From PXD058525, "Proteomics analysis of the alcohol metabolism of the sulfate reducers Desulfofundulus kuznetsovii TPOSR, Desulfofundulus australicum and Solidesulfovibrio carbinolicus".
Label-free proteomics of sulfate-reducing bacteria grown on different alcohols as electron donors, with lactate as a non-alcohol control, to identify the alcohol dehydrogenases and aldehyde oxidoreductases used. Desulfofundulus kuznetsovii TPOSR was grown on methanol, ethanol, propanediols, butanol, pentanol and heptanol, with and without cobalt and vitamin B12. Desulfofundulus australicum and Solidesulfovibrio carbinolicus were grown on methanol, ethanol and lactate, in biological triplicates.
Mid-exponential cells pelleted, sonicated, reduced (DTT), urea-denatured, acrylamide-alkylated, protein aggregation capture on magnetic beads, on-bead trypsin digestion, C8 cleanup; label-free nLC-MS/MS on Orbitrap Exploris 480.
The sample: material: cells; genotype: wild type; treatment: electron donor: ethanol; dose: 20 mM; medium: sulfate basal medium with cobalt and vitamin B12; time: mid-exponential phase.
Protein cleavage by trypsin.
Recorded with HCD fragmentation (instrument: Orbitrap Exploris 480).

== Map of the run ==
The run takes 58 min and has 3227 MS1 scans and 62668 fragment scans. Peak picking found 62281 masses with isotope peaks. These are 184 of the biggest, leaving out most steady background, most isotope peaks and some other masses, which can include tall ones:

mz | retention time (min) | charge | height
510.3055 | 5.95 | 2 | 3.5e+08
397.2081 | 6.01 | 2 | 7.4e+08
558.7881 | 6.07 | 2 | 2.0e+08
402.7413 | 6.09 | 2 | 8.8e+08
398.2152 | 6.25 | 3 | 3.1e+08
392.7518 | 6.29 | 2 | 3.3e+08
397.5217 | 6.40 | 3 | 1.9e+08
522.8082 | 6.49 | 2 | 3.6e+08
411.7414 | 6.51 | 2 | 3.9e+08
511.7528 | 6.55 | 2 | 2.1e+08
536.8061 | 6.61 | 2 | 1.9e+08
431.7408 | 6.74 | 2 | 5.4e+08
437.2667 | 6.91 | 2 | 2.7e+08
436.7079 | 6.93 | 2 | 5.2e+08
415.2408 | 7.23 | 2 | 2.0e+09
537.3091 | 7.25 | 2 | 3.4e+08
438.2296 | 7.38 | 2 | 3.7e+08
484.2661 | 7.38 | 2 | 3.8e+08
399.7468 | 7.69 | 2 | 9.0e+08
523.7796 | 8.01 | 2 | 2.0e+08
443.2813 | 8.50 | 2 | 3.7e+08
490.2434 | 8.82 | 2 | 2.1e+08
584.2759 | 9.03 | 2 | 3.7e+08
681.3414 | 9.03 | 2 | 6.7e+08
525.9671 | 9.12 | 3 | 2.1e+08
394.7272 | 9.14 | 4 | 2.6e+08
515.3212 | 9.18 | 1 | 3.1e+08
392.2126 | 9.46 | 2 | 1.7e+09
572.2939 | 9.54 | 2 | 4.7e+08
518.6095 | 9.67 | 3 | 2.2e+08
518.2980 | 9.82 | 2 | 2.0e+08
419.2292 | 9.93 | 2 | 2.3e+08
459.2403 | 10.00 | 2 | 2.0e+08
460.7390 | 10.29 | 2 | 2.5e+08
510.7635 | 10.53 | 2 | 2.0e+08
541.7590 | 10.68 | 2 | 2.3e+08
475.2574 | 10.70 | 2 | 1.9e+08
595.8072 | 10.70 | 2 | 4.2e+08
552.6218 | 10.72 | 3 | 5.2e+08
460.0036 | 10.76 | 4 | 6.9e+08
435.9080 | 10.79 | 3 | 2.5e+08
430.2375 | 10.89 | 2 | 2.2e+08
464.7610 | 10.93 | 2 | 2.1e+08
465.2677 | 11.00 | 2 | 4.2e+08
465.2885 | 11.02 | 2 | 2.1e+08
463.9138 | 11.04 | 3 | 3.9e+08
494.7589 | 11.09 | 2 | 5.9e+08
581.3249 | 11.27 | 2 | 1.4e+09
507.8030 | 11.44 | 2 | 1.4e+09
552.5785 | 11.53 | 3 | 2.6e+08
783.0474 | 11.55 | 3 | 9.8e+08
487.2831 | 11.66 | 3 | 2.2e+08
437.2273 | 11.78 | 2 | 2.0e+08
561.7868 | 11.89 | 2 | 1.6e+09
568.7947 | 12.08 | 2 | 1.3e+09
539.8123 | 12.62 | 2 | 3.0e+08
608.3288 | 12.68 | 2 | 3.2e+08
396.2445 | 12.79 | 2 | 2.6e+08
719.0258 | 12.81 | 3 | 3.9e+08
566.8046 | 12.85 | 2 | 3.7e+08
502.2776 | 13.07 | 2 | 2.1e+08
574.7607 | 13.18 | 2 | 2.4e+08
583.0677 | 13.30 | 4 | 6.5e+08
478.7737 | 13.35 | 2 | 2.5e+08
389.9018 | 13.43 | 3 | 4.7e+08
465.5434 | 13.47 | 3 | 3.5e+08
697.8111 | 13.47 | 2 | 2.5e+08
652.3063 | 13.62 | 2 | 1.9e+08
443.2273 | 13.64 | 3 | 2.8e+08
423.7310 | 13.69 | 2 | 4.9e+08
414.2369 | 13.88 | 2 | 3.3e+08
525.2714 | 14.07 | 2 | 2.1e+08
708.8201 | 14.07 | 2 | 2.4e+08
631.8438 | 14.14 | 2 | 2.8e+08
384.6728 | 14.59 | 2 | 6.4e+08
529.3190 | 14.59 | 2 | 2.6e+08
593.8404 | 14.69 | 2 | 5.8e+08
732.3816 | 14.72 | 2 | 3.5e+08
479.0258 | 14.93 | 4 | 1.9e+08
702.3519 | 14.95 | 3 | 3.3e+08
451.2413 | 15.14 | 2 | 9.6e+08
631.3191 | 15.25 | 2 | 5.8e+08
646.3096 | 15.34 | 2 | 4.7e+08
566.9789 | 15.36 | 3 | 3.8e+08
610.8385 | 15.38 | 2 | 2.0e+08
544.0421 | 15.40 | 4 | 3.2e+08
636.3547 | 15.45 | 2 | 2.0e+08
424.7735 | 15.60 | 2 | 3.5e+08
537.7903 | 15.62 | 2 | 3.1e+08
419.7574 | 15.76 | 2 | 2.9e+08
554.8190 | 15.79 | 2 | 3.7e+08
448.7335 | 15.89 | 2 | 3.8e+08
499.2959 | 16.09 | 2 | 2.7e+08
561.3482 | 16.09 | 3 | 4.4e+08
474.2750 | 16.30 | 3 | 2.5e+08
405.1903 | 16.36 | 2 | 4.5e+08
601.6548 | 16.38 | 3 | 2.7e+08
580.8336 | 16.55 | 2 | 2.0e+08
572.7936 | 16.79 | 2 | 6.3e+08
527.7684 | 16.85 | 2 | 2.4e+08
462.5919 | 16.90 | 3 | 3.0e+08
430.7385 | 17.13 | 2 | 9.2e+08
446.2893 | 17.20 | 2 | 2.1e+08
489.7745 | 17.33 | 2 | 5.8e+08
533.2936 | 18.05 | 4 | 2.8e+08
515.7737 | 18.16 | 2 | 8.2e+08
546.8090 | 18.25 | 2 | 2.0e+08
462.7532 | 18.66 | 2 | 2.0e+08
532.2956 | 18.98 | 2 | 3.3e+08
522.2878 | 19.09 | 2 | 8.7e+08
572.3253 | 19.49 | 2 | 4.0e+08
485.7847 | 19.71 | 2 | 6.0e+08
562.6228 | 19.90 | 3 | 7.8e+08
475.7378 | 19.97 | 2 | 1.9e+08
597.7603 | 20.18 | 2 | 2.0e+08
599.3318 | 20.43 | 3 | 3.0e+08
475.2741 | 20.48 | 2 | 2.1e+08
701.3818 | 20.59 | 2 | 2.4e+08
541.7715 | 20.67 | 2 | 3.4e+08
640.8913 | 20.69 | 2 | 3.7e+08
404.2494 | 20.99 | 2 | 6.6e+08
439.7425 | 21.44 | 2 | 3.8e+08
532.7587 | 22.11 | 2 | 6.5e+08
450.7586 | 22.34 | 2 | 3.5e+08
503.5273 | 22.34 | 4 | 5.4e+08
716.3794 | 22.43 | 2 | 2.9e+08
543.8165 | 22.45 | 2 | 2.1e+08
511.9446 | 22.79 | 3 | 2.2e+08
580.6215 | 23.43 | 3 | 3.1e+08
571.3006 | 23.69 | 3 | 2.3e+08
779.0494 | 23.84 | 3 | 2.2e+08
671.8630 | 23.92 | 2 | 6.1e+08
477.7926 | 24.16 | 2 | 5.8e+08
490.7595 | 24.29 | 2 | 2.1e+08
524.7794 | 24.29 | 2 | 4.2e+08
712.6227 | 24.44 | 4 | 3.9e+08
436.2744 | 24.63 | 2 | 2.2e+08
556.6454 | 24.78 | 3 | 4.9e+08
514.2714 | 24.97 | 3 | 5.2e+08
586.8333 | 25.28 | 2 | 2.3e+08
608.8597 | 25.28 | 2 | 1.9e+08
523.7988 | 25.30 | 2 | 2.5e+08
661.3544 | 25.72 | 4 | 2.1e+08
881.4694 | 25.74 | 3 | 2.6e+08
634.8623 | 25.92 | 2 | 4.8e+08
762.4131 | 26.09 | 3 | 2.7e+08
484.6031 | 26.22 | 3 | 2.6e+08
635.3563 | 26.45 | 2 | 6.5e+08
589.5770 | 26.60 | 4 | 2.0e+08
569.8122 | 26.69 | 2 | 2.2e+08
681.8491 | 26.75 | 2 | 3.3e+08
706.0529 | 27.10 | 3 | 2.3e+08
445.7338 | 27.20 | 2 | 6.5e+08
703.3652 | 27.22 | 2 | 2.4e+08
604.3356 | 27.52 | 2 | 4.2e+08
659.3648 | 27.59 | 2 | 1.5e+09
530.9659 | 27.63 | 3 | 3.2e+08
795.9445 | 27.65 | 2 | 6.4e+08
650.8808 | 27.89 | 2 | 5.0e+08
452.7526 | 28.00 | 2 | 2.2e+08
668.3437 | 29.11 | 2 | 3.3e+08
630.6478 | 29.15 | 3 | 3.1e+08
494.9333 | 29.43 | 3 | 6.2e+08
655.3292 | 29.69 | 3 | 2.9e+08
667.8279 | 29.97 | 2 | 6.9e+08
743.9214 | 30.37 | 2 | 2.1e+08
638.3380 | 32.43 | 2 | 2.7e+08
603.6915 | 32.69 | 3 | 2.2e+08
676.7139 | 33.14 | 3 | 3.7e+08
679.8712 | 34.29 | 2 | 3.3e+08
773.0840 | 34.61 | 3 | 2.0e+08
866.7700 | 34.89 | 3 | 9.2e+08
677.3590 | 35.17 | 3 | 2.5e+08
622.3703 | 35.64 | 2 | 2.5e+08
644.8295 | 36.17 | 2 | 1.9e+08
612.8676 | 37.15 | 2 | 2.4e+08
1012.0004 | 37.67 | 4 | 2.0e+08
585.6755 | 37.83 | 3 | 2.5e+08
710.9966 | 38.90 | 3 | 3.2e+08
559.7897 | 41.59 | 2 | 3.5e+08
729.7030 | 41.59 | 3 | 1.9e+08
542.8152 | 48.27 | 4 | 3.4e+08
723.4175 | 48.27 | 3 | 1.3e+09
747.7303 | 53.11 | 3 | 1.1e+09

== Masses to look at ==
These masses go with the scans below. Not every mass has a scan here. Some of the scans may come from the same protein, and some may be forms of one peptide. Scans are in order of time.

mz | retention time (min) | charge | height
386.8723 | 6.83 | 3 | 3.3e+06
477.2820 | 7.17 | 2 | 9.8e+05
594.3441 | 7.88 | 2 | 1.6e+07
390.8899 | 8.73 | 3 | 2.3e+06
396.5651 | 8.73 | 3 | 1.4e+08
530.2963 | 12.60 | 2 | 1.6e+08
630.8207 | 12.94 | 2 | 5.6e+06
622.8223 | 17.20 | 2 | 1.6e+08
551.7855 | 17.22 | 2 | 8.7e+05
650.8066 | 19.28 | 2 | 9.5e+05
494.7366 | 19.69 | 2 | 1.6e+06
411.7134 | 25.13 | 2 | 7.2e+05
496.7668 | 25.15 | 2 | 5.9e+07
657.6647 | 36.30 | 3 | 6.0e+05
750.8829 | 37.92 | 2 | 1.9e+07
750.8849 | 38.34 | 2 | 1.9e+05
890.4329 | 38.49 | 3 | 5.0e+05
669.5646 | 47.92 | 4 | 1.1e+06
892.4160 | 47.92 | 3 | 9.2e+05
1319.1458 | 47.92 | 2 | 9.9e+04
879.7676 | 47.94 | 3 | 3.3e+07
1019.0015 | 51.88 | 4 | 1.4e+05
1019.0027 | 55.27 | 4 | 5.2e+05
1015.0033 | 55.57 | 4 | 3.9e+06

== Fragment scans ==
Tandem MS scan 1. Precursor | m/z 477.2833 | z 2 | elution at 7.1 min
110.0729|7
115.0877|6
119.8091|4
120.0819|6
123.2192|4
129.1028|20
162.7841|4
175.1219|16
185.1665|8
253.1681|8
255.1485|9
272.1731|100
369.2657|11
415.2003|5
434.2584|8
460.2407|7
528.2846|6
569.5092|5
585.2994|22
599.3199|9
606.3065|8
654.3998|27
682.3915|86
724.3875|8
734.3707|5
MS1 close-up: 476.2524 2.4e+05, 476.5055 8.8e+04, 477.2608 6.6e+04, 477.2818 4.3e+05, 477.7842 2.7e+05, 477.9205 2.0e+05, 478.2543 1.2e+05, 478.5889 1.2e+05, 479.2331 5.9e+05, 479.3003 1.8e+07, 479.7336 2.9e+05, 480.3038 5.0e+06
Peak labels: 175.1219 -> y1, 185.1665 -> a2, 255.1485 -> y2-NH3, 272.1731 -> y2, 369.2657 -> b3, 585.2994 -> y5, 654.3998 -> a6, 682.3915 -> b6, 724.3875 -> y6-NH3
Proposed peptide: VLRPSEPR 45% / another sequence or form 55%
From: Uncharacterized protein (C3Y92_04705, A0A4P6HYY7, Solidesulfovibrio carbinolicus), if the peptide is right

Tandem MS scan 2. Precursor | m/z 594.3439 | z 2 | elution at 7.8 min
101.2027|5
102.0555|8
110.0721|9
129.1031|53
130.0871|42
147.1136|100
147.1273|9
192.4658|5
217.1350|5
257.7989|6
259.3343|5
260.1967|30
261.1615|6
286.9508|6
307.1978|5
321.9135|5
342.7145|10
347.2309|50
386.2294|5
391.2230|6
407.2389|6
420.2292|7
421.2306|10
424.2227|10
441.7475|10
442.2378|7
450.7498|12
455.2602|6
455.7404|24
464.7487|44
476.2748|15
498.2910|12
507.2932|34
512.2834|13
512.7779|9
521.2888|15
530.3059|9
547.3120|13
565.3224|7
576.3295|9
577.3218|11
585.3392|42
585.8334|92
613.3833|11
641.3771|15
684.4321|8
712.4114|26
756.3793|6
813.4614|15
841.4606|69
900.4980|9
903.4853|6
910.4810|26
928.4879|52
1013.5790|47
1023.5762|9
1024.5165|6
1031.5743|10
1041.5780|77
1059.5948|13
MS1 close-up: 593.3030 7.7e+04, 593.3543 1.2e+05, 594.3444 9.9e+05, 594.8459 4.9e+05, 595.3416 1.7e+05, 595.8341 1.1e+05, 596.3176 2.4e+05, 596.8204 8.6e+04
Peak labels: 102.0555 -> imm E, 129.1031 -> y1-H2O, 130.0871 -> y1-NH3, 147.1136 -> y1, 260.1967 -> y2, 347.2309 -> y3, 421.2306 -> b7^2+, 455.7404 -> b8-H2O^2+, 464.7487 -> b8^2+, 476.2748 -> y4, 507.2932 -> y9-H2O^2+, 512.2834 -> b9-H2O^2+, 512.7779 -> b9-NH3^2+, 521.2888 -> b9^2+, 547.3120 -> y5, 585.3392 -> prec-H2O^2+, 585.8334 -> prec-NH3^2+, 613.3833 -> a5, 641.3771 -> b5, 712.4114 -> b6, 813.4614 -> a7, 841.4606 -> b7, 900.4980 -> a8, 903.4853 -> y8, 910.4810 -> b8-H2O, 928.4879 -> b8, 1013.5790 -> y9-H2O, 1023.5762 -> b9-H2O, 1031.5743 -> y9, 1041.5780 -> b9
Proposed peptide: RKENIAESLK 99%
From: Heterodisulfide reductase subunit A (C3Y92_17695, A0A4P6HU23, Solidesulfovibrio carbinolicus)

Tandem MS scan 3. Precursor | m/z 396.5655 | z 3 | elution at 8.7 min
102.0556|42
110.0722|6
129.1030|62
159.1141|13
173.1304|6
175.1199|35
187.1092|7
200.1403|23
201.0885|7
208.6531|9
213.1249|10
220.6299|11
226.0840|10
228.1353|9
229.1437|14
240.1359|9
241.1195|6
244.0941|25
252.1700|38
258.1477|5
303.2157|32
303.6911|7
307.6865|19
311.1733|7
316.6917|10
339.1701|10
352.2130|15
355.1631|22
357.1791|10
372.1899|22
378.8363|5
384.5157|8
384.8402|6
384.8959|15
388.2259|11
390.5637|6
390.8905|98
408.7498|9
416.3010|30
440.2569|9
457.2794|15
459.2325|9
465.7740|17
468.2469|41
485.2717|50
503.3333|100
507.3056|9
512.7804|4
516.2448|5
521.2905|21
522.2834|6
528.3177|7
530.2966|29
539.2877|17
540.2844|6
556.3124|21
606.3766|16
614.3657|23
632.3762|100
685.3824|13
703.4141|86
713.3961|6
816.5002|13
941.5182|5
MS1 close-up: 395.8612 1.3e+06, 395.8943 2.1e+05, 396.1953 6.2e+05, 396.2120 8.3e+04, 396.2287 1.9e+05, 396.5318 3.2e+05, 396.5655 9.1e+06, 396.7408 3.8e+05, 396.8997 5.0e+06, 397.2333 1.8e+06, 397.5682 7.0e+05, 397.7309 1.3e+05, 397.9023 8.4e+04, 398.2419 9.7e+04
Peak labels: 102.0556 -> imm E, 175.1199 -> y1, 200.1403 -> y3-NH3^2+, 201.0885 -> AE internal, 208.6531 -> y3^2+, 226.0840 -> EN-H2O internal, 228.1353 -> NI internal, 240.1359 -> b2-H2O, 241.1195 -> b2-NH3, 244.0941 -> EN internal, 252.1700 -> y4^2+, 258.1477 -> b2, 303.2157 -> y2, 307.6865 -> y5-H2O^2+, 316.6917 -> y5^2+, 339.1701 -> ENI-H2O internal, 352.2130 -> y6^2+, 355.1631 -> b3-NH3, 357.1791 -> ENI internal, 372.1899 -> b3, 390.5637 -> prec-H2O^3+, 390.8905 -> prec-NH3^3+, 408.7498 -> y7^2+, 416.3010 -> y3, 457.2794 -> a4, 465.7740 -> y8^2+, 468.2469 -> b4-NH3, 485.2717 -> b4, 503.3333 -> y4, 521.2905 -> y9-H2O^2+, 528.3177 -> a5, 530.2966 -> y9^2+, 539.2877 -> b5-NH3, 556.3124 -> b5, 614.3657 -> y5-H2O, 632.3762 -> y5, 703.4141 -> y6, 816.5002 -> y7
Proposed peptide: KENIAESLKR 99%
From: Heterodisulfide reductase subunit A (C3Y92_17695, A0A4P6HU23, Solidesulfovibrio carbinolicus)

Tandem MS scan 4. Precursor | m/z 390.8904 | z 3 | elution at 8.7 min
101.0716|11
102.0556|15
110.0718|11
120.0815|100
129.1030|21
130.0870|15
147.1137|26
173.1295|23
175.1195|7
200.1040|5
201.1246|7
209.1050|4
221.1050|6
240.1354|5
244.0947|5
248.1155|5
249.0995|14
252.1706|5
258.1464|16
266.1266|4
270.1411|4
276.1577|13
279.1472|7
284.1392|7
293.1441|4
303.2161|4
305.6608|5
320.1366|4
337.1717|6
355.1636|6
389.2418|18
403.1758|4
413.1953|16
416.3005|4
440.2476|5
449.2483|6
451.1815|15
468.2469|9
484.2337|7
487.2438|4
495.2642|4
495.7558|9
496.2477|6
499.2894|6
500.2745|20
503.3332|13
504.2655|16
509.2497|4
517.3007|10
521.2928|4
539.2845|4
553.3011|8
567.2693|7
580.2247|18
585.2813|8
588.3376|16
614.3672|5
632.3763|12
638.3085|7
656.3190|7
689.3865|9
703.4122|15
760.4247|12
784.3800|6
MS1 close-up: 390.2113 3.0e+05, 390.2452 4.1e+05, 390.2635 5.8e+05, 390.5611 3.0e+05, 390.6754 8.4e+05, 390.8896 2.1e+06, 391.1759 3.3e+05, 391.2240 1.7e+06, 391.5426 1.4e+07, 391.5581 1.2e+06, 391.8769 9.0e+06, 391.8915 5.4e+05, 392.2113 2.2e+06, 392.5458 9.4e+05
Relative to scan 3, the neutral mass is about 17.03 Da lighter. Shared peaks include that scan's b2, y1, y2, y3, y4, y4^2+, y5 and y6. Moved by the same mass: that scan's b3 to 355.1636, b4 to 468.2469, b5 to 539.2845.
Peak labels: 102.0556 -> imm E, 175.1195 -> y1, 240.1354 -> b2-H2O, 252.1706 -> y4^2+, 258.1464 -> b2, 303.2161 -> y2, 355.1636 -> b3, 416.3005 -> y3, 468.2469 -> b4, 503.3332 -> y4, 539.2845 -> b5, 614.3672 -> y5-H2O, 632.3763 -> y5, 703.4122 -> y6
Proposed peptide: KEN[-17.0265]IAESLKR 75% / another sequence or form 25%
From: Heterodisulfide reductase subunit A (C3Y92_17695, A0A4P6HU23, Solidesulfovibrio carbinolicus), if the peptide is right

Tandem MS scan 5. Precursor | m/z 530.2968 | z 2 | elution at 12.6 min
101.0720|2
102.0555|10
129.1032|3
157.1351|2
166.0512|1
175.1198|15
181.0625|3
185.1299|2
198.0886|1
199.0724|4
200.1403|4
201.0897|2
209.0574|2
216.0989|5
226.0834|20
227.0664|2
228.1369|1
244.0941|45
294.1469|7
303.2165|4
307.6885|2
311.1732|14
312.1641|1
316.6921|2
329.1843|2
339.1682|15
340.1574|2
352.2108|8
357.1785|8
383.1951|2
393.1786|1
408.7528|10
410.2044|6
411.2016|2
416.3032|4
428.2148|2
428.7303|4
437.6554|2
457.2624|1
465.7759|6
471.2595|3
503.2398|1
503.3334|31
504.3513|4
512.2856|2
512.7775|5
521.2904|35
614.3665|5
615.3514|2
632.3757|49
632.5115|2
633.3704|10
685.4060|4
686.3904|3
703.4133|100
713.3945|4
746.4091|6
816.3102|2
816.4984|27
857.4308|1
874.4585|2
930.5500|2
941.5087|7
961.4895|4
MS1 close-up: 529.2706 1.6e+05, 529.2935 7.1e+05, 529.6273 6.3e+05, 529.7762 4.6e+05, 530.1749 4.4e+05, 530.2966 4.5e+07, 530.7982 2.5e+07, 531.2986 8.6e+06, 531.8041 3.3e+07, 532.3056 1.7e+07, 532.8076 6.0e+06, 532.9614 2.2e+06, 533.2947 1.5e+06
Compared with scan 3, this peptide measures about 128.10 Da lighter. Recurring here: that scan's y4, y5, y5^2+, y6, y6^2+, y7, y7^2+ and y8^2+. Shifted by that mass: that scan's b3 to 244.0941 (b2 here), b4 to 357.1785 (b3 here), b5 to 428.2148 (b4 here).
Peak labels: 102.0555 -> a1, 157.1351 -> IA-CO internal, 175.1198 -> y1, 185.1299 -> IA internal, 200.1403 -> NI-CO internal, 201.0897 -> AE internal, 216.0989 -> a2, 226.0834 -> b2-H2O, 227.0664 -> b2-NH3, 228.1369 -> NI internal, 244.0941 -> b2, 303.2165 -> y2, 307.6885 -> y5-H2O^2+, 316.6921 -> y5^2+, 329.1843 -> a3, 339.1682 -> b3-H2O, 352.2108 -> y6^2+, 357.1785 -> b3, 408.7528 -> y7^2+, 410.2044 -> b4-H2O, 416.3032 -> y3, 428.2148 -> b4, 457.2624 -> y8-NH3^2+, 465.7759 -> y8^2+, 503.3334 -> y4, 521.2904 -> prec-H2O^2+, 614.3665 -> y5-H2O, 615.3514 -> y5-NH3, 632.3757 -> y5, 685.4060 -> y6-H2O, 686.3904 -> y6-NH3, 703.4133 -> y6, 816.4984 -> y7, 930.5500 -> y8
Proposed peptide: ENIAESLKR 99%
From: Heterodisulfide reductase subunit A (C3Y92_17695, A0A4P6HU23, Solidesulfovibrio carbinolicus)

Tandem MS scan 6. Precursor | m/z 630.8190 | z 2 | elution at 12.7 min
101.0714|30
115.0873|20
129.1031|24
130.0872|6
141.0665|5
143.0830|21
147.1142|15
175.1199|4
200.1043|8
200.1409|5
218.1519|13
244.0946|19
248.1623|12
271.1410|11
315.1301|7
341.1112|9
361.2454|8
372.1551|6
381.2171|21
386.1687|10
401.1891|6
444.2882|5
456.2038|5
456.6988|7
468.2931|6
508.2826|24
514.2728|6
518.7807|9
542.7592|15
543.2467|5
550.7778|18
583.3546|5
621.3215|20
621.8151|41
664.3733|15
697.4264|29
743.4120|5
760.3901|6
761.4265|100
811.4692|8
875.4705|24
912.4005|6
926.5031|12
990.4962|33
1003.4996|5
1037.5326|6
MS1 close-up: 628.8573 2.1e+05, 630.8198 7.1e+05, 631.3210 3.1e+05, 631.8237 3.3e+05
Peak labels: 101.0714 -> imm Q, 115.0873 -> a2, 129.1031 -> y1-H2O, 130.0872 -> y1-NH3, 143.0830 -> b2, 147.1142 -> y1, 200.1043 -> AQ internal, 244.0946 -> QD internal, 248.1623 -> y2, 271.1410 -> b3, 315.1301 -> AQD internal, 361.2454 -> y3, 381.2171 -> y7^2+, 386.1687 -> b4, 401.1891 -> PGVM[+15.9949] internal, 508.2826 -> y4, 514.2728 -> PGVM[+15.9949]L internal, 550.7778 -> y10-H2O^2+, 621.8151 -> prec-H2O^2+, 664.3733 -> y6, 697.4264 -> y7-CH4SO, 743.4120 -> y7-H2O, 761.4265 -> y7, 811.4692 -> y8-CH4SO, 875.4705 -> y8, 926.5031 -> y9-CH4SO, 990.4962 -> y9
Proposed peptide: AAQDNPGVM[+15.9949]LTK 99%
From: Heterodisulfide reductase subunit A (C3Y92_17695, A0A4P6HU23, Solidesulfovibrio carbinolicus)

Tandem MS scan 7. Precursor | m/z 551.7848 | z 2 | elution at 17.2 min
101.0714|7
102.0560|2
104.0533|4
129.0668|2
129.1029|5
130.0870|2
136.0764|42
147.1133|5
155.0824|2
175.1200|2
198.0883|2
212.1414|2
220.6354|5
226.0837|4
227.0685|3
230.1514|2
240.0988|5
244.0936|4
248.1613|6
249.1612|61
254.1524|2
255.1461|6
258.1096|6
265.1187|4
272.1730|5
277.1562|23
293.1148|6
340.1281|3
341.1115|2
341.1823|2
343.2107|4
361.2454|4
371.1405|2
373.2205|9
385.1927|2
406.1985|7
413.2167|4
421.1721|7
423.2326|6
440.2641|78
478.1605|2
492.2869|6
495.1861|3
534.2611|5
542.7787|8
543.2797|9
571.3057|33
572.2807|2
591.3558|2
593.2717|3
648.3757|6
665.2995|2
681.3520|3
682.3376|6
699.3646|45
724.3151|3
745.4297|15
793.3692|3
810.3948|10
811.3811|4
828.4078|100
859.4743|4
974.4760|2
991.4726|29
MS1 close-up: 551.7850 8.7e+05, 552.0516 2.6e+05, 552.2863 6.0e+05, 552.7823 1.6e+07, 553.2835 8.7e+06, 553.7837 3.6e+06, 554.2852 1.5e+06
Against scan 6, the neutral mass is about 158.07 Da lighter. The peaks in common include that scan's y1, y2 and y3.
Peak labels: 101.0714 -> a1, 104.0533 -> imm M, 129.1029 -> y1-H2O, 130.0870 -> y1-NH3, 147.1133 -> y1, 226.0837 -> b2-H2O, 227.0685 -> b2-NH3, 230.1514 -> y2-H2O, 244.0936 -> b2, 248.1613 -> y2, 340.1281 -> b3-H2O, 341.1115 -> b3-NH3, 361.2454 -> y3, 373.2205 -> y7^2+, 492.2869 -> y4, 495.1861 -> b5-NH3, 542.7787 -> prec-H2O^2+, 543.2797 -> prec-H2O^2+ isotope, 591.3558 -> y5, 593.2717 -> b6-H2O, 648.3757 -> y6, 724.3151 -> b7-H2O, 745.4297 -> y7, 859.4743 -> y8
Proposed peptide: QDNPGVMLTK 99%
From: Heterodisulfide reductase subunit A (C3Y92_17695, A0A4P6HU23, Solidesulfovibrio carbinolicus)

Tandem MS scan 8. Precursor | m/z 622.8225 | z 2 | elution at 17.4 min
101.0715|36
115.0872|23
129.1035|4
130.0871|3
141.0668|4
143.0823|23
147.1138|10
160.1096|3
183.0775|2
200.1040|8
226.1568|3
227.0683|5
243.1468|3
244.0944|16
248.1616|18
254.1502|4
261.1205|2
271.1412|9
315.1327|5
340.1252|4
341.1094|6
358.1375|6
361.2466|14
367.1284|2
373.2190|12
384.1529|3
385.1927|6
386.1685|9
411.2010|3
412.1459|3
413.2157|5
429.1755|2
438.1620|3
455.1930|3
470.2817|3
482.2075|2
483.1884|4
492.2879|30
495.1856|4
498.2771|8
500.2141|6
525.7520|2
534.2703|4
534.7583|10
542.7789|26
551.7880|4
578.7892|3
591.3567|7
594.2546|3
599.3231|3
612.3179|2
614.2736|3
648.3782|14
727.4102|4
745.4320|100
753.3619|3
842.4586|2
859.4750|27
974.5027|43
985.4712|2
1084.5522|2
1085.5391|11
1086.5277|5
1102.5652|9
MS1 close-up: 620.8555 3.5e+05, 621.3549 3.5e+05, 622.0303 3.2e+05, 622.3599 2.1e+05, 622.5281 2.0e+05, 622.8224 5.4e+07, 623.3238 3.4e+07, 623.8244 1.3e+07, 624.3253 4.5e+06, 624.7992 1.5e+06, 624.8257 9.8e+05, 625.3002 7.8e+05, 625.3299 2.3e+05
Compared with scan 6, the neutral mass is about 15.99 Da lighter. Recurring here: that scan's b2, b3, b4, y1, y2 and y3. Shifted by that mass, divided by the ion's charge: scan 6's y4 to 492.2879, y6 to 648.3782, y7 to 745.4320, y7^2+ to 373.2190, y8 to 859.4750.
Peak labels: 101.0715 -> imm Q, 115.0872 -> a2, 129.1035 -> y1-H2O, 130.0871 -> y1-NH3, 143.0823 -> b2, 147.1138 -> y1, 200.1040 -> AQ internal, 243.1468 -> a3, 244.0944 -> QD internal, 248.1616 -> y2, 254.1502 -> PGV internal, 271.1412 -> b3, 315.1327 -> AQD internal, 358.1375 -> QDN internal, 361.2466 -> y3, 373.2190 -> y7^2+, 384.1529 -> DNPG internal, 385.1927 -> PGVM internal, 386.1685 -> b4, 429.1755 -> AQDN internal, 455.1930 -> QDNP internal, 483.1884 -> b5-NH3, 492.2879 -> y4, 498.2771 -> PGVML internal, 500.2141 -> b5, 542.7789 -> y10-H2O^2+, 551.7880 -> y10^2+, 578.7892 -> y11-NH3^2+, 591.3567 -> y5, 599.3231 -> PGVMLT internal, 648.3782 -> y6, 745.4320 -> y7, 753.3619 -> b8, 859.4750 -> y8, 974.5027 -> y9, 1084.5522 -> y10-H2O, 1085.5391 -> y10-NH3, 1102.5652 -> y10
Proposed peptide: AAQDNPGVMLTK 99%
From: Heterodisulfide reductase subunit A (C3Y92_17695, A0A4P6HU23, Solidesulfovibrio carbinolicus)

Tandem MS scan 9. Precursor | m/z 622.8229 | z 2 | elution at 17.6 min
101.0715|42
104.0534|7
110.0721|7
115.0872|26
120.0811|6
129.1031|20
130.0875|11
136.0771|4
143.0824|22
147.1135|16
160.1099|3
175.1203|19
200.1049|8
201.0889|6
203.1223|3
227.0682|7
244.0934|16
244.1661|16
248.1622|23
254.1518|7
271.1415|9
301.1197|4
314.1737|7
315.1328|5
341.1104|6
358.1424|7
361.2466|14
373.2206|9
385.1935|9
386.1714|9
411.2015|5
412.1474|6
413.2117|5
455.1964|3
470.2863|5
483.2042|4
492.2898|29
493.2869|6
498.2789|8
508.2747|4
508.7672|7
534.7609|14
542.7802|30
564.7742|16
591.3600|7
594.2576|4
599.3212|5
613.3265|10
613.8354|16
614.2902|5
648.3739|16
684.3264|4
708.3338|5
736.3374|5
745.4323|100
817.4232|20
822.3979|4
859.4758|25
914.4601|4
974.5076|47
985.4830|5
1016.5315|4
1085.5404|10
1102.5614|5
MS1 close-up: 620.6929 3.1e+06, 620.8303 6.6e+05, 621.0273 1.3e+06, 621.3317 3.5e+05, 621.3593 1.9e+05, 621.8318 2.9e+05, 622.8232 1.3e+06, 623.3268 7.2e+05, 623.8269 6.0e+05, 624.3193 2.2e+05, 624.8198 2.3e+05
The same precursor as scan 8 and at about the same time. Recurring here: that scan's y4, y5, y6, y7, y7^2+, y8, y9 and y10.
Peak labels: 101.0715 -> imm Q, 104.0534 -> imm M, 115.0872 -> a2, 129.1031 -> y1-H2O, 130.0875 -> y1-NH3, 143.0824 -> b2, 147.1135 -> y1, 200.1049 -> AQ internal, 244.0934 -> QD internal, 248.1622 -> y2, 254.1518 -> PGV internal, 271.1415 -> b3, 315.1328 -> AQD internal, 361.2466 -> y3, 373.2206 -> y7^2+, 385.1935 -> PGVM internal, 386.1714 -> b4, 492.2898 -> y4, 498.2789 -> PGVML internal, 542.7802 -> y10-H2O^2+, 591.3600 -> y5, 648.3739 -> y6, 736.3374 -> b8-NH3, 745.4323 -> y7, 859.4758 -> y8, 974.5076 -> y9, 1085.5404 -> y10-NH3, 1102.5614 -> y10
Proposed peptide: AAQDNPGVMLTK 99%
From: Heterodisulfide reductase subunit A (C3Y92_17695, A0A4P6HU23, Solidesulfovibrio carbinolicus)

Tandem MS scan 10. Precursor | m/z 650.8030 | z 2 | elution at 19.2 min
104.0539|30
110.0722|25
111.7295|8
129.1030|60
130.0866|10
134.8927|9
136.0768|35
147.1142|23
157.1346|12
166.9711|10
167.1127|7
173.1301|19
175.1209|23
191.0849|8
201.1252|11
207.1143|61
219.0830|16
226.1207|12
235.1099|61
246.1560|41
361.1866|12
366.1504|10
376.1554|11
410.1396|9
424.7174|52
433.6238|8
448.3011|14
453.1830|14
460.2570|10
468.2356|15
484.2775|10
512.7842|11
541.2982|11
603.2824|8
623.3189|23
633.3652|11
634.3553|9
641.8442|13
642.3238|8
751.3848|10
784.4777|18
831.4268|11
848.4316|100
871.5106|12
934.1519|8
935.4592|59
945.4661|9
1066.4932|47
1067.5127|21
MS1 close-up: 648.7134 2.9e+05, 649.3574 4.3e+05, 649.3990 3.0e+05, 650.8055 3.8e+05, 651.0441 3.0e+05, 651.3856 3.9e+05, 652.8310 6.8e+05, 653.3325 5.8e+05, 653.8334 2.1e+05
Peak labels: 104.0539 -> imm M, 136.0768 -> imm Y, 175.1209 -> y1, 191.0849 -> MS-CO internal, 207.1143 -> a2, 219.0830 -> MS internal, 226.1207 -> PQ internal, 235.1099 -> b2, 246.1560 -> y2, 361.1866 -> y3, 366.1504 -> b3, 424.7174 -> y7^2+, 453.1830 -> b4, 460.2570 -> y4, 468.2356 -> y8^2+, 603.2824 -> PQYVD internal, 623.3189 -> y5, 751.3848 -> y6, 848.4316 -> y7, 935.4592 -> y8, 1066.4932 -> y9
Proposed peptide: AYMSPQYVDAR 90%
From: Uncharacterized protein (C3Y92_04705, A0A4P6HYY7, Solidesulfovibrio carbinolicus)

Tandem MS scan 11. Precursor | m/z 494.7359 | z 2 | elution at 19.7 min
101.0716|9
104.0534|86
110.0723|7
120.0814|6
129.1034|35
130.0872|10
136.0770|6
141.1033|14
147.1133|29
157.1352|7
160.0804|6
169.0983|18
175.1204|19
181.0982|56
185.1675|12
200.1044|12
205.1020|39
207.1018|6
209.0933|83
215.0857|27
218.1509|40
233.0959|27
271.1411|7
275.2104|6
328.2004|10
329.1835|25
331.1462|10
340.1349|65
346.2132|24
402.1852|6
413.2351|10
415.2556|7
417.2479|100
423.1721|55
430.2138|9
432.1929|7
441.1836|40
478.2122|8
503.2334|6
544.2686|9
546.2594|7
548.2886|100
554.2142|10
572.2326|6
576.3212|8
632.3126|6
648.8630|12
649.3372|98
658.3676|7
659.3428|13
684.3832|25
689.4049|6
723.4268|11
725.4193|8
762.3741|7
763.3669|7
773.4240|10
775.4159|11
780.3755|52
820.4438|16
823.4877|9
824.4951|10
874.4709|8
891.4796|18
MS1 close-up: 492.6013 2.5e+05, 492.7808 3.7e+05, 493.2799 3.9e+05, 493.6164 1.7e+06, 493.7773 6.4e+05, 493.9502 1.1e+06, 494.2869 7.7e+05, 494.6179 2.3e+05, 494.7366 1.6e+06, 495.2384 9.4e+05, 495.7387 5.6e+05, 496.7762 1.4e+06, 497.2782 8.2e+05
Peak labels: 101.0716 -> imm Q, 104.0534 -> imm M, 129.1034 -> y1-H2O, 130.0872 -> y1-NH3, 147.1133 -> y1, 181.0982 -> a2, 200.1044 -> AQ internal, 205.1020 -> MT-CO internal, 209.0933 -> b2, 215.0857 -> MT-H2O internal, 218.1509 -> y2, 233.0959 -> MT internal, 271.1411 -> AQA internal, 328.2004 -> y3-H2O, 329.1835 -> y3-NH3, 331.1462 -> MAQ internal, 340.1349 -> b3, 346.2132 -> y3, 402.1852 -> MAQA internal, 417.2479 -> y4, 423.1721 -> b4-H2O, 430.2138 -> y8-H2O^2+, 432.1929 -> TMAQ internal, 441.1836 -> b4, 548.2886 -> y5, 554.2142 -> b5-H2O, 632.3126 -> y6-NH3, 649.3372 -> y6, 762.3741 -> y7-H2O, 780.3755 -> y7
Proposed peptide: [-17.0265]-QPMTMAQAK 99%
From: Heterodisulfide reductase subunit A (C3Y92_17695, A0A4P6HU23, Solidesulfovibrio carbinolicus)

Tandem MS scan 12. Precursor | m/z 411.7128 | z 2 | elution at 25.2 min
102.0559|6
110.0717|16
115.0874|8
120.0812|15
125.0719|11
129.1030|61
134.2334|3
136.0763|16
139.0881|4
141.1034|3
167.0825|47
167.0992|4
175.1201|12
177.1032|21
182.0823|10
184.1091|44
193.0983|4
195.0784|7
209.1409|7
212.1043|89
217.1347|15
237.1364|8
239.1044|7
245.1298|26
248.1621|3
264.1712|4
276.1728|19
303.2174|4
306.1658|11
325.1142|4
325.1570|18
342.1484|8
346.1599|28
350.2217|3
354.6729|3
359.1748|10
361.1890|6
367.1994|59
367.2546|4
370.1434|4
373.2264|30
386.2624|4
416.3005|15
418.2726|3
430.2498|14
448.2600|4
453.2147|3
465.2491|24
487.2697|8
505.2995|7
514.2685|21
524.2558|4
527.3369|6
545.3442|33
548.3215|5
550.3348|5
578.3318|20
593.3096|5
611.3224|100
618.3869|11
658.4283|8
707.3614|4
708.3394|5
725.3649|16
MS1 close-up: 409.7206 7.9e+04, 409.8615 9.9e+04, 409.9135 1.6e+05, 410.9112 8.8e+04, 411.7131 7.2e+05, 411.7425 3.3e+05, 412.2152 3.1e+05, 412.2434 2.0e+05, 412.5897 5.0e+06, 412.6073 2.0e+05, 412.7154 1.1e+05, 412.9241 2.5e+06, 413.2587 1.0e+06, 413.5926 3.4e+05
Peak labels: 120.0812 -> imm F, 136.0763 -> imm Y, 182.0823 -> y1, 184.1091 -> a2, 195.0784 -> b2-NH3, 212.1043 -> b2, 217.1347 -> PF-CO internal, 239.1044 -> y2, 245.1298 -> PF internal, 276.1728 -> FK internal, 306.1658 -> y5^2+, 354.6729 -> y6-NH3^2+, 359.1748 -> NPF internal, 367.1994 -> y3, 373.2264 -> PFK internal, 430.2498 -> PFKG internal, 487.2697 -> NPFK internal, 514.2685 -> y4, 611.3224 -> y5, 708.3394 -> y6-NH3, 725.3649 -> y6
Proposed peptide: PNPFKGY 99%
From: Heterodisulfide reductase subunit A (C3Y92_17695, A0A4P6HU23, Solidesulfovibrio carbinolicus)

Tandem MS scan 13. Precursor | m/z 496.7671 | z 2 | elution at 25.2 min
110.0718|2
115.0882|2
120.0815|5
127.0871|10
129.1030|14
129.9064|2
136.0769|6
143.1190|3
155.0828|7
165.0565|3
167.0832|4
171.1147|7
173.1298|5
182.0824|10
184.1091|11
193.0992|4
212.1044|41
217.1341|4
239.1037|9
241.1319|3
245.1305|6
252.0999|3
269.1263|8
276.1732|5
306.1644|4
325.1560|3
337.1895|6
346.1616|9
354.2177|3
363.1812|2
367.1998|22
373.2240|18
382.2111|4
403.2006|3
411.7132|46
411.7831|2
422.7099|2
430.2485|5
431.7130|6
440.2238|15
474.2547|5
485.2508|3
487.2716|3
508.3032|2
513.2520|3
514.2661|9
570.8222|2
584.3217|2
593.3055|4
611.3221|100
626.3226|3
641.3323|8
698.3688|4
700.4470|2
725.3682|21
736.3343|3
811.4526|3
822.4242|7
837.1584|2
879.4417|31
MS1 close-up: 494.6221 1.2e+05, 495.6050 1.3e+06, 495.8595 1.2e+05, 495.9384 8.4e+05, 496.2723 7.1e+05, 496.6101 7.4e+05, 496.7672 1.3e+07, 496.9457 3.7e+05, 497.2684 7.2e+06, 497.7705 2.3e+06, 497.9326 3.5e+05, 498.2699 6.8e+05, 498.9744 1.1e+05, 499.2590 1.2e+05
Relative to scan 12, the neutral mass is about 170.11 Da heavier. The two peak together, so the shorter may have broken off the longer in the ion source. Recurring here: that scan's y1, y2, y3, y4, y5, y5^2+ and y6. Moved by the same mass: that scan's b2 to 382.2111 (b4 here).
Peak labels: 120.0815 -> imm F, 127.0871 -> GP-CO internal, 136.0769 -> imm Y, 143.1190 -> a2, 155.0828 -> GP internal, 171.1147 -> b2, 182.0824 -> y1, 184.1091 -> PN-CO internal, 212.1044 -> PN internal, 217.1341 -> PF-CO internal, 239.1037 -> y2, 245.1305 -> PF internal, 269.1263 -> GPN internal, 276.1732 -> FK internal, 306.1644 -> y5^2+, 354.2177 -> a4, 367.1998 -> y3, 373.2240 -> PFK internal, 382.2111 -> b4, 403.2006 -> y7-NH3^2+, 411.7132 -> y7^2+, 430.2485 -> PFKG internal, 431.7130 -> y8-NH3^2+, 440.2238 -> y8^2+, 487.2716 -> NPFK internal, 514.2661 -> y4, 584.3217 -> PNPFK internal, 611.3221 -> y5, 725.3682 -> y6, 811.4526 -> b8, 822.4242 -> y7, 879.4417 -> y8
Proposed peptide: IGPNPFKGY 99%
From: Heterodisulfide reductase subunit A (C3Y92_17695, A0A4P6HU23, Solidesulfovibrio carbinolicus)

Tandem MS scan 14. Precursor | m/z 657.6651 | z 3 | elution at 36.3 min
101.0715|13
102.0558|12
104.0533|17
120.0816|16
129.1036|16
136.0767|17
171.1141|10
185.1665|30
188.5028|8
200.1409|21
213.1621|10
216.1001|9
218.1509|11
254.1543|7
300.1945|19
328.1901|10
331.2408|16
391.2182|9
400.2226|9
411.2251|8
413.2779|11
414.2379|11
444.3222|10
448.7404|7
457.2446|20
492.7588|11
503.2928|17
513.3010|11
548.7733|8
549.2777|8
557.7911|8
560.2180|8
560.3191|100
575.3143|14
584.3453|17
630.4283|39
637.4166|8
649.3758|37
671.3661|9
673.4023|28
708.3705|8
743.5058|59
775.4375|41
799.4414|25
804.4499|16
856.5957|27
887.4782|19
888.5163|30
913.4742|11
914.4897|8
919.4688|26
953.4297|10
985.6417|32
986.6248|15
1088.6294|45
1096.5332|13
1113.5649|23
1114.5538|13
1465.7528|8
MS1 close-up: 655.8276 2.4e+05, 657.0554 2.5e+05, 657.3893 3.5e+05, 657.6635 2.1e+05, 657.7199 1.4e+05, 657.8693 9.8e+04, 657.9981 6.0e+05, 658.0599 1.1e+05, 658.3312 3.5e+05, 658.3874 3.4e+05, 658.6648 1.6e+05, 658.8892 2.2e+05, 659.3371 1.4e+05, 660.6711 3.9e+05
Peak labels: 101.0715 -> imm Q, 104.0533 -> imm M, 120.0816 -> imm F, 136.0767 -> imm Y, 185.1665 -> a2, 213.1621 -> b2, 300.1945 -> b3, 503.2928 -> y4, 557.7911 -> y10-H2O^2+, 560.3191 -> y5, 673.4023 -> y6, 804.4499 -> y7, 919.4688 -> y8, 953.4297 -> b8, 1114.5538 -> y10-H2O
Proposed peptide: VISFDNYNVDMIGSQIR 99%
From: Heterodisulfide reductase subunit A (C3Y92_17695, A0A4P6HU23, Solidesulfovibrio carbinolicus)
Apparently also in the isolation window: LGDKVASQNAEILSVLLAK (3+), giving 171.1141 -> b2, 218.1509 -> y2, 414.2379 -> b4, 444.3222 -> y4, 584.3453 -> b6, 743.5058 -> y7, 856.5957 -> y8, 913.4742 -> b9, 985.6417 -> y9, 1113.5649 -> b11

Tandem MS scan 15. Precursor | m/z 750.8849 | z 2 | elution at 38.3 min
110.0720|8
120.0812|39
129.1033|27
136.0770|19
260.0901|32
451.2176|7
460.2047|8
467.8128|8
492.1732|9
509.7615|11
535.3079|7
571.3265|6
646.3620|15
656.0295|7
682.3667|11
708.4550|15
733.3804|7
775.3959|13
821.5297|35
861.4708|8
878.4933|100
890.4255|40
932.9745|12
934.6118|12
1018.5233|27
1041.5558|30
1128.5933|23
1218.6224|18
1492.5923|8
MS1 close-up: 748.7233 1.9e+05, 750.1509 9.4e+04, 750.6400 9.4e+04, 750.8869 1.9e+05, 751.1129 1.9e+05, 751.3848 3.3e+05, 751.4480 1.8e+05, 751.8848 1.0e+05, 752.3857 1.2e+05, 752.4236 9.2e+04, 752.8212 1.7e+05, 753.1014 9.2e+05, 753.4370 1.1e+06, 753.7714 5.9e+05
Peak labels: 120.0812 -> imm F, 136.0770 -> imm Y, 260.0901 -> b3, 460.2047 -> b5, 535.3079 -> y4, 682.3667 -> y5, 861.4708 -> y7-NH3, 878.4933 -> y7, 1041.5558 -> y8, 1128.5933 -> y9
Proposed peptide: SGDLSYPVFNFVR 99%
From: Heterodisulfide reductase subunit A (C3Y92_17695, A0A4P6HU23, Solidesulfovibrio carbinolicus)

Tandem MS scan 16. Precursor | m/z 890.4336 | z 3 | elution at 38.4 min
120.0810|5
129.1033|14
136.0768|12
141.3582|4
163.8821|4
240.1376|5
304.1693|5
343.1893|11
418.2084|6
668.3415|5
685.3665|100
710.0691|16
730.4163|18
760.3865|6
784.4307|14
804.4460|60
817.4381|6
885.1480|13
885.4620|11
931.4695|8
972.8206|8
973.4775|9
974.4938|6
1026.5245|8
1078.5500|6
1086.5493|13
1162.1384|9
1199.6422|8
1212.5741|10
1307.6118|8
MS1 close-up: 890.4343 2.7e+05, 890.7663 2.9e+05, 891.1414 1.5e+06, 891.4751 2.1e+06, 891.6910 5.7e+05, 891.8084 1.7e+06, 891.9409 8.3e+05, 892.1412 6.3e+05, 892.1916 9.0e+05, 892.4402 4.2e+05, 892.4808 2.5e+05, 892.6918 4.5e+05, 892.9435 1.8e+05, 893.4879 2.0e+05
Peak labels: 136.0768 -> imm Y, 240.1376 -> b2-H2O, 304.1693 -> y2, 343.1893 -> y6^2+, 418.2084 -> y3, 668.3415 -> y6-NH3, 685.3665 -> y6, 784.4307 -> y7, 931.4695 -> y8, 973.4775 -> b9, 1086.5493 -> b10, 1199.6422 -> b11
Proposed peptide: EKLDDAVAMIIYDNM[+15.9949]M[+15.9949]VPGINER 90%
From: Heterodisulfide reductase subunit A (C3Y92_17695, A0A4P6HU23, Solidesulfovibrio carbinolicus)

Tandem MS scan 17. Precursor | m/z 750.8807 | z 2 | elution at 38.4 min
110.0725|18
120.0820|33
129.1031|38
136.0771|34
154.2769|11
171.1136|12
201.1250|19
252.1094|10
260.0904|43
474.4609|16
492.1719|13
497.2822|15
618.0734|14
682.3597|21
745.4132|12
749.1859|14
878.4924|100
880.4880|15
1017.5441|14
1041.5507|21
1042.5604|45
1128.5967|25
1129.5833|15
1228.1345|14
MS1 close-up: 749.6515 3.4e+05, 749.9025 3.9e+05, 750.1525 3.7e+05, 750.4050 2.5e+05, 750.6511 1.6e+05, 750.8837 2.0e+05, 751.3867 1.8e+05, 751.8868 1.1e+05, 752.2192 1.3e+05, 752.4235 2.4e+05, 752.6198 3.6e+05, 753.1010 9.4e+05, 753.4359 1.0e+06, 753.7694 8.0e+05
Same precursor as scan 15 and at about the same time. Shared peaks include scan 15's b3, y5, y7, y8 and y9.
Peak labels: 120.0820 -> imm F, 136.0771 -> imm Y, 201.1250 -> LS internal, 260.0904 -> b3, 682.3597 -> y5, 878.4924 -> y7, 1041.5507 -> y8, 1128.5967 -> y9
Proposed peptide: SGDLSYPVFNFVR 90%
From: Heterodisulfide reductase subunit A (C3Y92_17695, A0A4P6HU23, Solidesulfovibrio carbinolicus)

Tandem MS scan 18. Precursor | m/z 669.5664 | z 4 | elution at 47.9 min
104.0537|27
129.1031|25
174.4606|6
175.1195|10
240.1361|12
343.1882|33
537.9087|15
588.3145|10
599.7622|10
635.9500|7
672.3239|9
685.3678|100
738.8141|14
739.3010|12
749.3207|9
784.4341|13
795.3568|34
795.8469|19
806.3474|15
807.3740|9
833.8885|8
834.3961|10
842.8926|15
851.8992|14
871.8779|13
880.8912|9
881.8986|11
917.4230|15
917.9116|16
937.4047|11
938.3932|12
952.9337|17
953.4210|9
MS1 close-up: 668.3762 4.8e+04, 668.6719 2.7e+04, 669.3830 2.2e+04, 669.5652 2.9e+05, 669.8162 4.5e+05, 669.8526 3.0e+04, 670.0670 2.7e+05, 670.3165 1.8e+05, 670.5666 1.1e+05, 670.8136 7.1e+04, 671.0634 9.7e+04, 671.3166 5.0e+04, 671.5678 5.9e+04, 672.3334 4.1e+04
Relative to scan 16, the neutral mass is about 5.96 Da heavier. Shared peaks include that scan's y6, y6^2+ and y7.
Peak labels: 104.0537 -> imm M, 175.1195 -> y1, 240.1361 -> b2-H2O, 343.1882 -> y6^2+, 588.3145 -> y5, 672.3239 -> b6, 685.3678 -> y6, 738.8141 -> y12^2+, 784.4341 -> y7, 795.3568 -> y13^2+, 842.8926 -> y14-H2O^2+, 851.8992 -> y14^2+, 871.8779 -> b15-H2O^2+, 880.8912 -> b15^2+, 917.4230 -> y15^2+, 937.4047 -> b16-H2O^2+, 952.9337 -> y16^2+
Proposed peptide: EKLDDAVAMIIYDNMMVPGINER with a potassium ion in place of a proton (+37.956 Da); the site is not settled 90%
From: Heterodisulfide reductase subunit A (C3Y92_17695, A0A4P6HU23, Solidesulfovibrio carbinolicus)

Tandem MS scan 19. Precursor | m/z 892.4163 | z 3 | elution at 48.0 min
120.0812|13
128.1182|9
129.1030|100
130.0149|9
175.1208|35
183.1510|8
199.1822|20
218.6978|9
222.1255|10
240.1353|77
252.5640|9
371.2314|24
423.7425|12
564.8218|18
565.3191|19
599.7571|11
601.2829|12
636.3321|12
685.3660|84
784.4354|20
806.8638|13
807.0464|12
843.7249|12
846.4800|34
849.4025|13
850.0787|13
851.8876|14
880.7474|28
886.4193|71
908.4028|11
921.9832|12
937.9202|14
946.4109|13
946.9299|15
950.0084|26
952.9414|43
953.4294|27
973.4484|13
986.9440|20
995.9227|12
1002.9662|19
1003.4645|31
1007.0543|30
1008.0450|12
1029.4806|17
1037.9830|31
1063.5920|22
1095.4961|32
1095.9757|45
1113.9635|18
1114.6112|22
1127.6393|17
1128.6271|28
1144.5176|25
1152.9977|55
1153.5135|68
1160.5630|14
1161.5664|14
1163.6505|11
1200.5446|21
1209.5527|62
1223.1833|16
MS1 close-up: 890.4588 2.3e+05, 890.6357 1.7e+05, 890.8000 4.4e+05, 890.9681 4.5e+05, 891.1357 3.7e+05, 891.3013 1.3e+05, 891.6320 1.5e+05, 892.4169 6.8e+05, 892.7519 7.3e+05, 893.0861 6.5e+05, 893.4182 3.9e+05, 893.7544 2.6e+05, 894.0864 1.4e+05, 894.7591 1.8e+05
Peak labels: 175.1208 -> y1, 240.1353 -> b2-H2O, 371.2314 -> b3, 601.2829 -> b5, 685.3660 -> y6, 784.4354 -> y7, 806.8638 -> b14-NH3^2+, 849.4025 -> y22^3+, 851.8876 -> y14^2+, 886.4193 -> prec-H2O^3+, 908.4028 -> y15-H2O^2+, 946.4109 -> b16^2+, 952.9414 -> y16^2+, 986.9440 -> b17-H2O^2+, 1029.4806 -> y9-NH3, 1037.9830 -> y18^2+, 1095.4961 -> y19^2+, 1152.9977 -> y20^2+, 1160.5630 -> y10, 1161.5664 -> y10 isotope, 1200.5446 -> y21-H2O^2+, 1209.5527 -> y21^2+
Proposed peptide: EKLDDAVAMIIYDNMMVPGINER + a calcium ion in place of two protons (+37.947 Da) (site open) 40% / another sequence or form 60%
From: Heterodisulfide reductase subunit A (C3Y92_17695, A0A4P6HU23, Solidesulfovibrio carbinolicus), if the peptide is right

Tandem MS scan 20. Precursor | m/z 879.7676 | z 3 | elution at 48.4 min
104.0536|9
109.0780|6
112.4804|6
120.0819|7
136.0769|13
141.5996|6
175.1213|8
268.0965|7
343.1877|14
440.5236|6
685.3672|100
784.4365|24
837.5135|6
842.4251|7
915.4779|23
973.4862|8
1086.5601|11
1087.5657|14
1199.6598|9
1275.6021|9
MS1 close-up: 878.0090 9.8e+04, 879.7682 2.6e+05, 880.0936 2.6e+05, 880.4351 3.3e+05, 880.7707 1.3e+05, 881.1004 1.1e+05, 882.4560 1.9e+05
Against scan 16, the neutral mass is about 32.00 Da lighter. Recurring here: that scan's b10, y6, y6^2+ and y7.
Peak labels: 104.0536 -> imm M, 136.0769 -> imm Y, 175.1213 -> y1, 343.1877 -> y6^2+, 685.3672 -> y6, 784.4365 -> y7, 842.4251 -> b8, 915.4779 -> y8, 1086.5601 -> b10, 1087.5657 -> b10 isotope, 1275.6021 -> y11
Proposed peptide: EKLDDAVAMIIYDNMMVPGINER 90%
From: Heterodisulfide reductase subunit A (C3Y92_17695, A0A4P6HU23, Solidesulfovibrio carbinolicus)

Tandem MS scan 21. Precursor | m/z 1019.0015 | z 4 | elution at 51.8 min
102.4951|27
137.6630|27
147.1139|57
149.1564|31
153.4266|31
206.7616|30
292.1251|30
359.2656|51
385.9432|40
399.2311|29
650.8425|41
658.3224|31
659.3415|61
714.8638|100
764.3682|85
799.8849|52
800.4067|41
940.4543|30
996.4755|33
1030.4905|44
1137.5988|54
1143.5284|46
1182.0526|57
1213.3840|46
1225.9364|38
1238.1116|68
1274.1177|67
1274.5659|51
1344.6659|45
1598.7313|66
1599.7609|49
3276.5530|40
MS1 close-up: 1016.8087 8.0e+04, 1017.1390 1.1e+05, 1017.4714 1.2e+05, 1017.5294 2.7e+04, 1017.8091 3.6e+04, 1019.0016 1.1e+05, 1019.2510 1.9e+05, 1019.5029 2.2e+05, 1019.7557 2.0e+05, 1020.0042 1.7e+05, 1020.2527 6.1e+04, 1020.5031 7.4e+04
Peak labels: 147.1139 -> y1, 359.2656 -> y3, 399.2311 -> b4, 650.8425 -> b11^2+, 714.8638 -> b12^2+, 799.8849 -> y13^2+, 1137.5988 -> b10, 1238.1116 -> b21^2+, 1598.7313 -> y13
Proposed peptide: LGVEPERVEQYQVAIDEYDKIPDMIDQFM[+15.9949]DMVLK 25% / LGVEPERVEQYQVAIDEYDKIPDM[+15.9949]IDQFMDMVLK 20% / LGVEPERVEQYQVAIDEYDKIPDMIDQFMDM[+15.9949]VLK 10% / another sequence or form 45%
From: Heterodisulfide reductase subunit A (C3Y92_17695, A0A4P6HU23, Solidesulfovibrio carbinolicus), if the peptide is right

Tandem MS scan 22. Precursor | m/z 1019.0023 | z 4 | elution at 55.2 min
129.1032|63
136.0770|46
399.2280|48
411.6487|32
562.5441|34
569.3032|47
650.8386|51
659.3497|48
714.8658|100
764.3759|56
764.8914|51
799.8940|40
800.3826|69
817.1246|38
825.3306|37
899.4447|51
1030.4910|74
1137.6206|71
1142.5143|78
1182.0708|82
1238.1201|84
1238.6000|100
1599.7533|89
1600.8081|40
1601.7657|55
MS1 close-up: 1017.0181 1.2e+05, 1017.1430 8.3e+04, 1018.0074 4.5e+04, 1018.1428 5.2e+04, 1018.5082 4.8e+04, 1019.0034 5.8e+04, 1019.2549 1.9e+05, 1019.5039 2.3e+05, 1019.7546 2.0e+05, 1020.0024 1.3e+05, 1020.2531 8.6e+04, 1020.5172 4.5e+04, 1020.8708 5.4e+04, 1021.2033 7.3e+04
Peak labels: 129.1032 -> y1-H2O, 136.0770 -> imm Y, 399.2280 -> b4, 569.3032 -> b10^2+, 650.8386 -> b11^2+, 714.8658 -> b12^2+, 899.4447 -> y7, 1238.6000 -> y10-NH3
Proposed peptide: LGVEPERVEQYQVAIDEYDKIPDMIDQFMDM[+15.9949]VLK 40% / LGVEPERVEQYQVAIDEYDKIPDMIDQFM[+15.9949]DMVLK 20% / another sequence or form 40%
From: Heterodisulfide reductase subunit A (C3Y92_17695, A0A4P6HU23, Solidesulfovibrio carbinolicus), if the peptide is right

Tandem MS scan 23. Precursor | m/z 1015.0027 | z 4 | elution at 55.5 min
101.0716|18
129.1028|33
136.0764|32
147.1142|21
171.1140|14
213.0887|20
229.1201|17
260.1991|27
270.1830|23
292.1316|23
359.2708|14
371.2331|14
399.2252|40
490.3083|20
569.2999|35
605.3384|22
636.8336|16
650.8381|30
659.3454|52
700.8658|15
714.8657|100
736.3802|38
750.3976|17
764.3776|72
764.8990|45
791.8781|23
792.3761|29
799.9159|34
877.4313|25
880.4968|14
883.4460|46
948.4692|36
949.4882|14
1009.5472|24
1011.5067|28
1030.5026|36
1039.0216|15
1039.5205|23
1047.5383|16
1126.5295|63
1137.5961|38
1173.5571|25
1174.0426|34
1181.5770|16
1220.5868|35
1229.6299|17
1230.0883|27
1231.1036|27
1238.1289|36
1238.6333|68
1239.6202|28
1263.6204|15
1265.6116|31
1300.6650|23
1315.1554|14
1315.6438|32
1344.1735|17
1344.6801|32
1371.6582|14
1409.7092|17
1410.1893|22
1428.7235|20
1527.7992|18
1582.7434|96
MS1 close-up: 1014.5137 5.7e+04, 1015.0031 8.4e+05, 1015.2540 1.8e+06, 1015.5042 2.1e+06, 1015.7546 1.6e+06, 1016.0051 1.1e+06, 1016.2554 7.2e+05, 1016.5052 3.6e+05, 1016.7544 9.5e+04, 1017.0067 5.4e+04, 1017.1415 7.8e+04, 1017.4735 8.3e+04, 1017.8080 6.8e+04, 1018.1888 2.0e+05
Peak labels: 101.0716 -> imm Q, 129.1028 -> y1-H2O, 136.0764 -> imm Y, 147.1142 -> y1, 171.1140 -> b2, 213.0887 -> PD internal, 229.1201 -> VE internal, 260.1991 -> y2, 270.1830 -> b3, 292.1316 -> QY internal, 359.2708 -> y3, 371.2331 -> a4, 399.2252 -> b4, 490.3083 -> y4, 569.2999 -> b10^2+, 605.3384 -> y5, 650.8381 -> b11^2+, 714.8657 -> b12^2+, 736.3802 -> y6, 791.8781 -> y13^2+, 792.3761 -> y13^2+ isotope, 799.9159 -> b14^2+, 880.4968 -> b8, 883.4460 -> y7, 1009.5472 -> b9, 1011.5067 -> y8, 1126.5295 -> y9, 1137.5961 -> b10, 1173.5571 -> y19^2+, 1181.5770 -> b20^2+, 1229.6299 -> b21-NH3^2+, 1230.0883 -> y20^2+, 1238.1289 -> b21^2+, 1238.6333 -> b21^2+ isotope, 1239.6202 -> y10, 1265.6116 -> y21^2+, 1300.6650 -> b11, 1315.1554 -> y22^2+, 1344.1735 -> b23^2+, 1344.6801 -> b23^2+ isotope, 1409.7092 -> b24^2+, 1428.7235 -> b12, 1527.7992 -> b13, 1582.7434 -> y13
Proposed peptide: LGVEPERVEQYQVAIDEYDKIPDMIDQFMDMVLK 99%
From: Heterodisulfide reductase subunit A (C3Y92_17695, A0A4P6HU23, Solidesulfovibrio carbinolicus)

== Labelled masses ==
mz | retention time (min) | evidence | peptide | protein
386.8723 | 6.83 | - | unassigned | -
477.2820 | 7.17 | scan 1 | VLRPSEPR (only a guess) | Uncharacterized protein (A0A4P6HYY7), if the peptide is right
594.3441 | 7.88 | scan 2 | RKENIAESLK | Heterodisulfide reductase subunit A (A0A4P6HU23)
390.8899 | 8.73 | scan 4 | KEN[-17.0265]IAESLKR (uncertain) | Heterodisulfide reductase subunit A (A0A4P6HU23), if the peptide is right
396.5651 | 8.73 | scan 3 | KENIAESLKR | Heterodisulfide reductase subunit A (A0A4P6HU23)
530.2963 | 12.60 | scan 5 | ENIAESLKR | Heterodisulfide reductase subunit A (A0A4P6HU23)
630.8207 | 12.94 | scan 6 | AAQDNPGVM[+15.9949]LTK | Heterodisulfide reductase subunit A (A0A4P6HU23)
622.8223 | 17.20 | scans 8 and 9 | AAQDNPGVMLTK | Heterodisulfide reductase subunit A (A0A4P6HU23)
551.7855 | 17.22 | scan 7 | QDNPGVMLTK | Heterodisulfide reductase subunit A (A0A4P6HU23)
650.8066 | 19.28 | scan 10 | AYMSPQYVDAR | Uncharacterized protein (A0A4P6HYY7)
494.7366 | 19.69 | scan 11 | [-17.0265]-QPMTMAQAK | Heterodisulfide reductase subunit A (A0A4P6HU23)
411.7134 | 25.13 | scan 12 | PNPFKGY | Heterodisulfide reductase subunit A (A0A4P6HU23)
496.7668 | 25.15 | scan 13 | IGPNPFKGY | Heterodisulfide reductase subunit A (A0A4P6HU23)
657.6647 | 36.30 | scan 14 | VISFDNYNVDMIGSQIR | Heterodisulfide reductase subunit A (A0A4P6HU23)
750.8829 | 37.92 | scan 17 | SGDLSYPVFNFVR | Heterodisulfide reductase subunit A (A0A4P6HU23)
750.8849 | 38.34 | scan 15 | SGDLSYPVFNFVR | Heterodisulfide reductase subunit A (A0A4P6HU23)
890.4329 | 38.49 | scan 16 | EKLDDAVAMIIYDNM[+15.9949]M[+15.9949]VPGINER | Heterodisulfide reductase subunit A (A0A4P6HU23)
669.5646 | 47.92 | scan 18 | EKLDDAVAMIIYDNMMVPGINER with a potassium ion in place of a proton (+37.956 Da); the site is not settled | Heterodisulfide reductase subunit A (A0A4P6HU23)
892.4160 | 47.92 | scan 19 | EKLDDAVAMIIYDNMMVPGINER and a calcium ion in place of two protons (+37.947 Da), position not fixed by the fragments (only a guess) | Heterodisulfide reductase subunit A (A0A4P6HU23), if the peptide is right
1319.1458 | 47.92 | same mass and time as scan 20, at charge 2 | EKLDDAVAMIIYDNMMVPGINER | Heterodisulfide reductase subunit A (A0A4P6HU23)
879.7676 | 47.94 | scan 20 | EKLDDAVAMIIYDNMMVPGINER | Heterodisulfide reductase subunit A (A0A4P6HU23)
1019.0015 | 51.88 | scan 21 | LGVEPERVEQYQVAIDEYDKIPDMIDQFM[+15.9949]DMVLK (only a guess) | Heterodisulfide reductase subunit A (A0A4P6HU23), if the peptide is right
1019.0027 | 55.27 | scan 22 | LGVEPERVEQYQVAIDEYDKIPDMIDQFMDM[+15.9949]VLK (only a guess) | Heterodisulfide reductase subunit A (A0A4P6HU23), if the peptide is right
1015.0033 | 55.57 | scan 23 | LGVEPERVEQYQVAIDEYDKIPDMIDQFMDMVLK | Heterodisulfide reductase subunit A (A0A4P6HU23)

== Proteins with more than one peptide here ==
- Scans 2, 3, 5, 6, 7, 8, 9, 11, 12, 13, 14, 15, 16, 17, 18, 20 and 23: 12 peptides of Heterodisulfide reductase subunit A (C3Y92_17695, A0A4P6HU23, Solidesulfovibrio carbinolicus). These scans cover residues 378-400, 404-415, 508-516, 543-555, 600-616 and 710-763 of its 763 residues. Scans 4, 19, 21 and 22 may belong here too.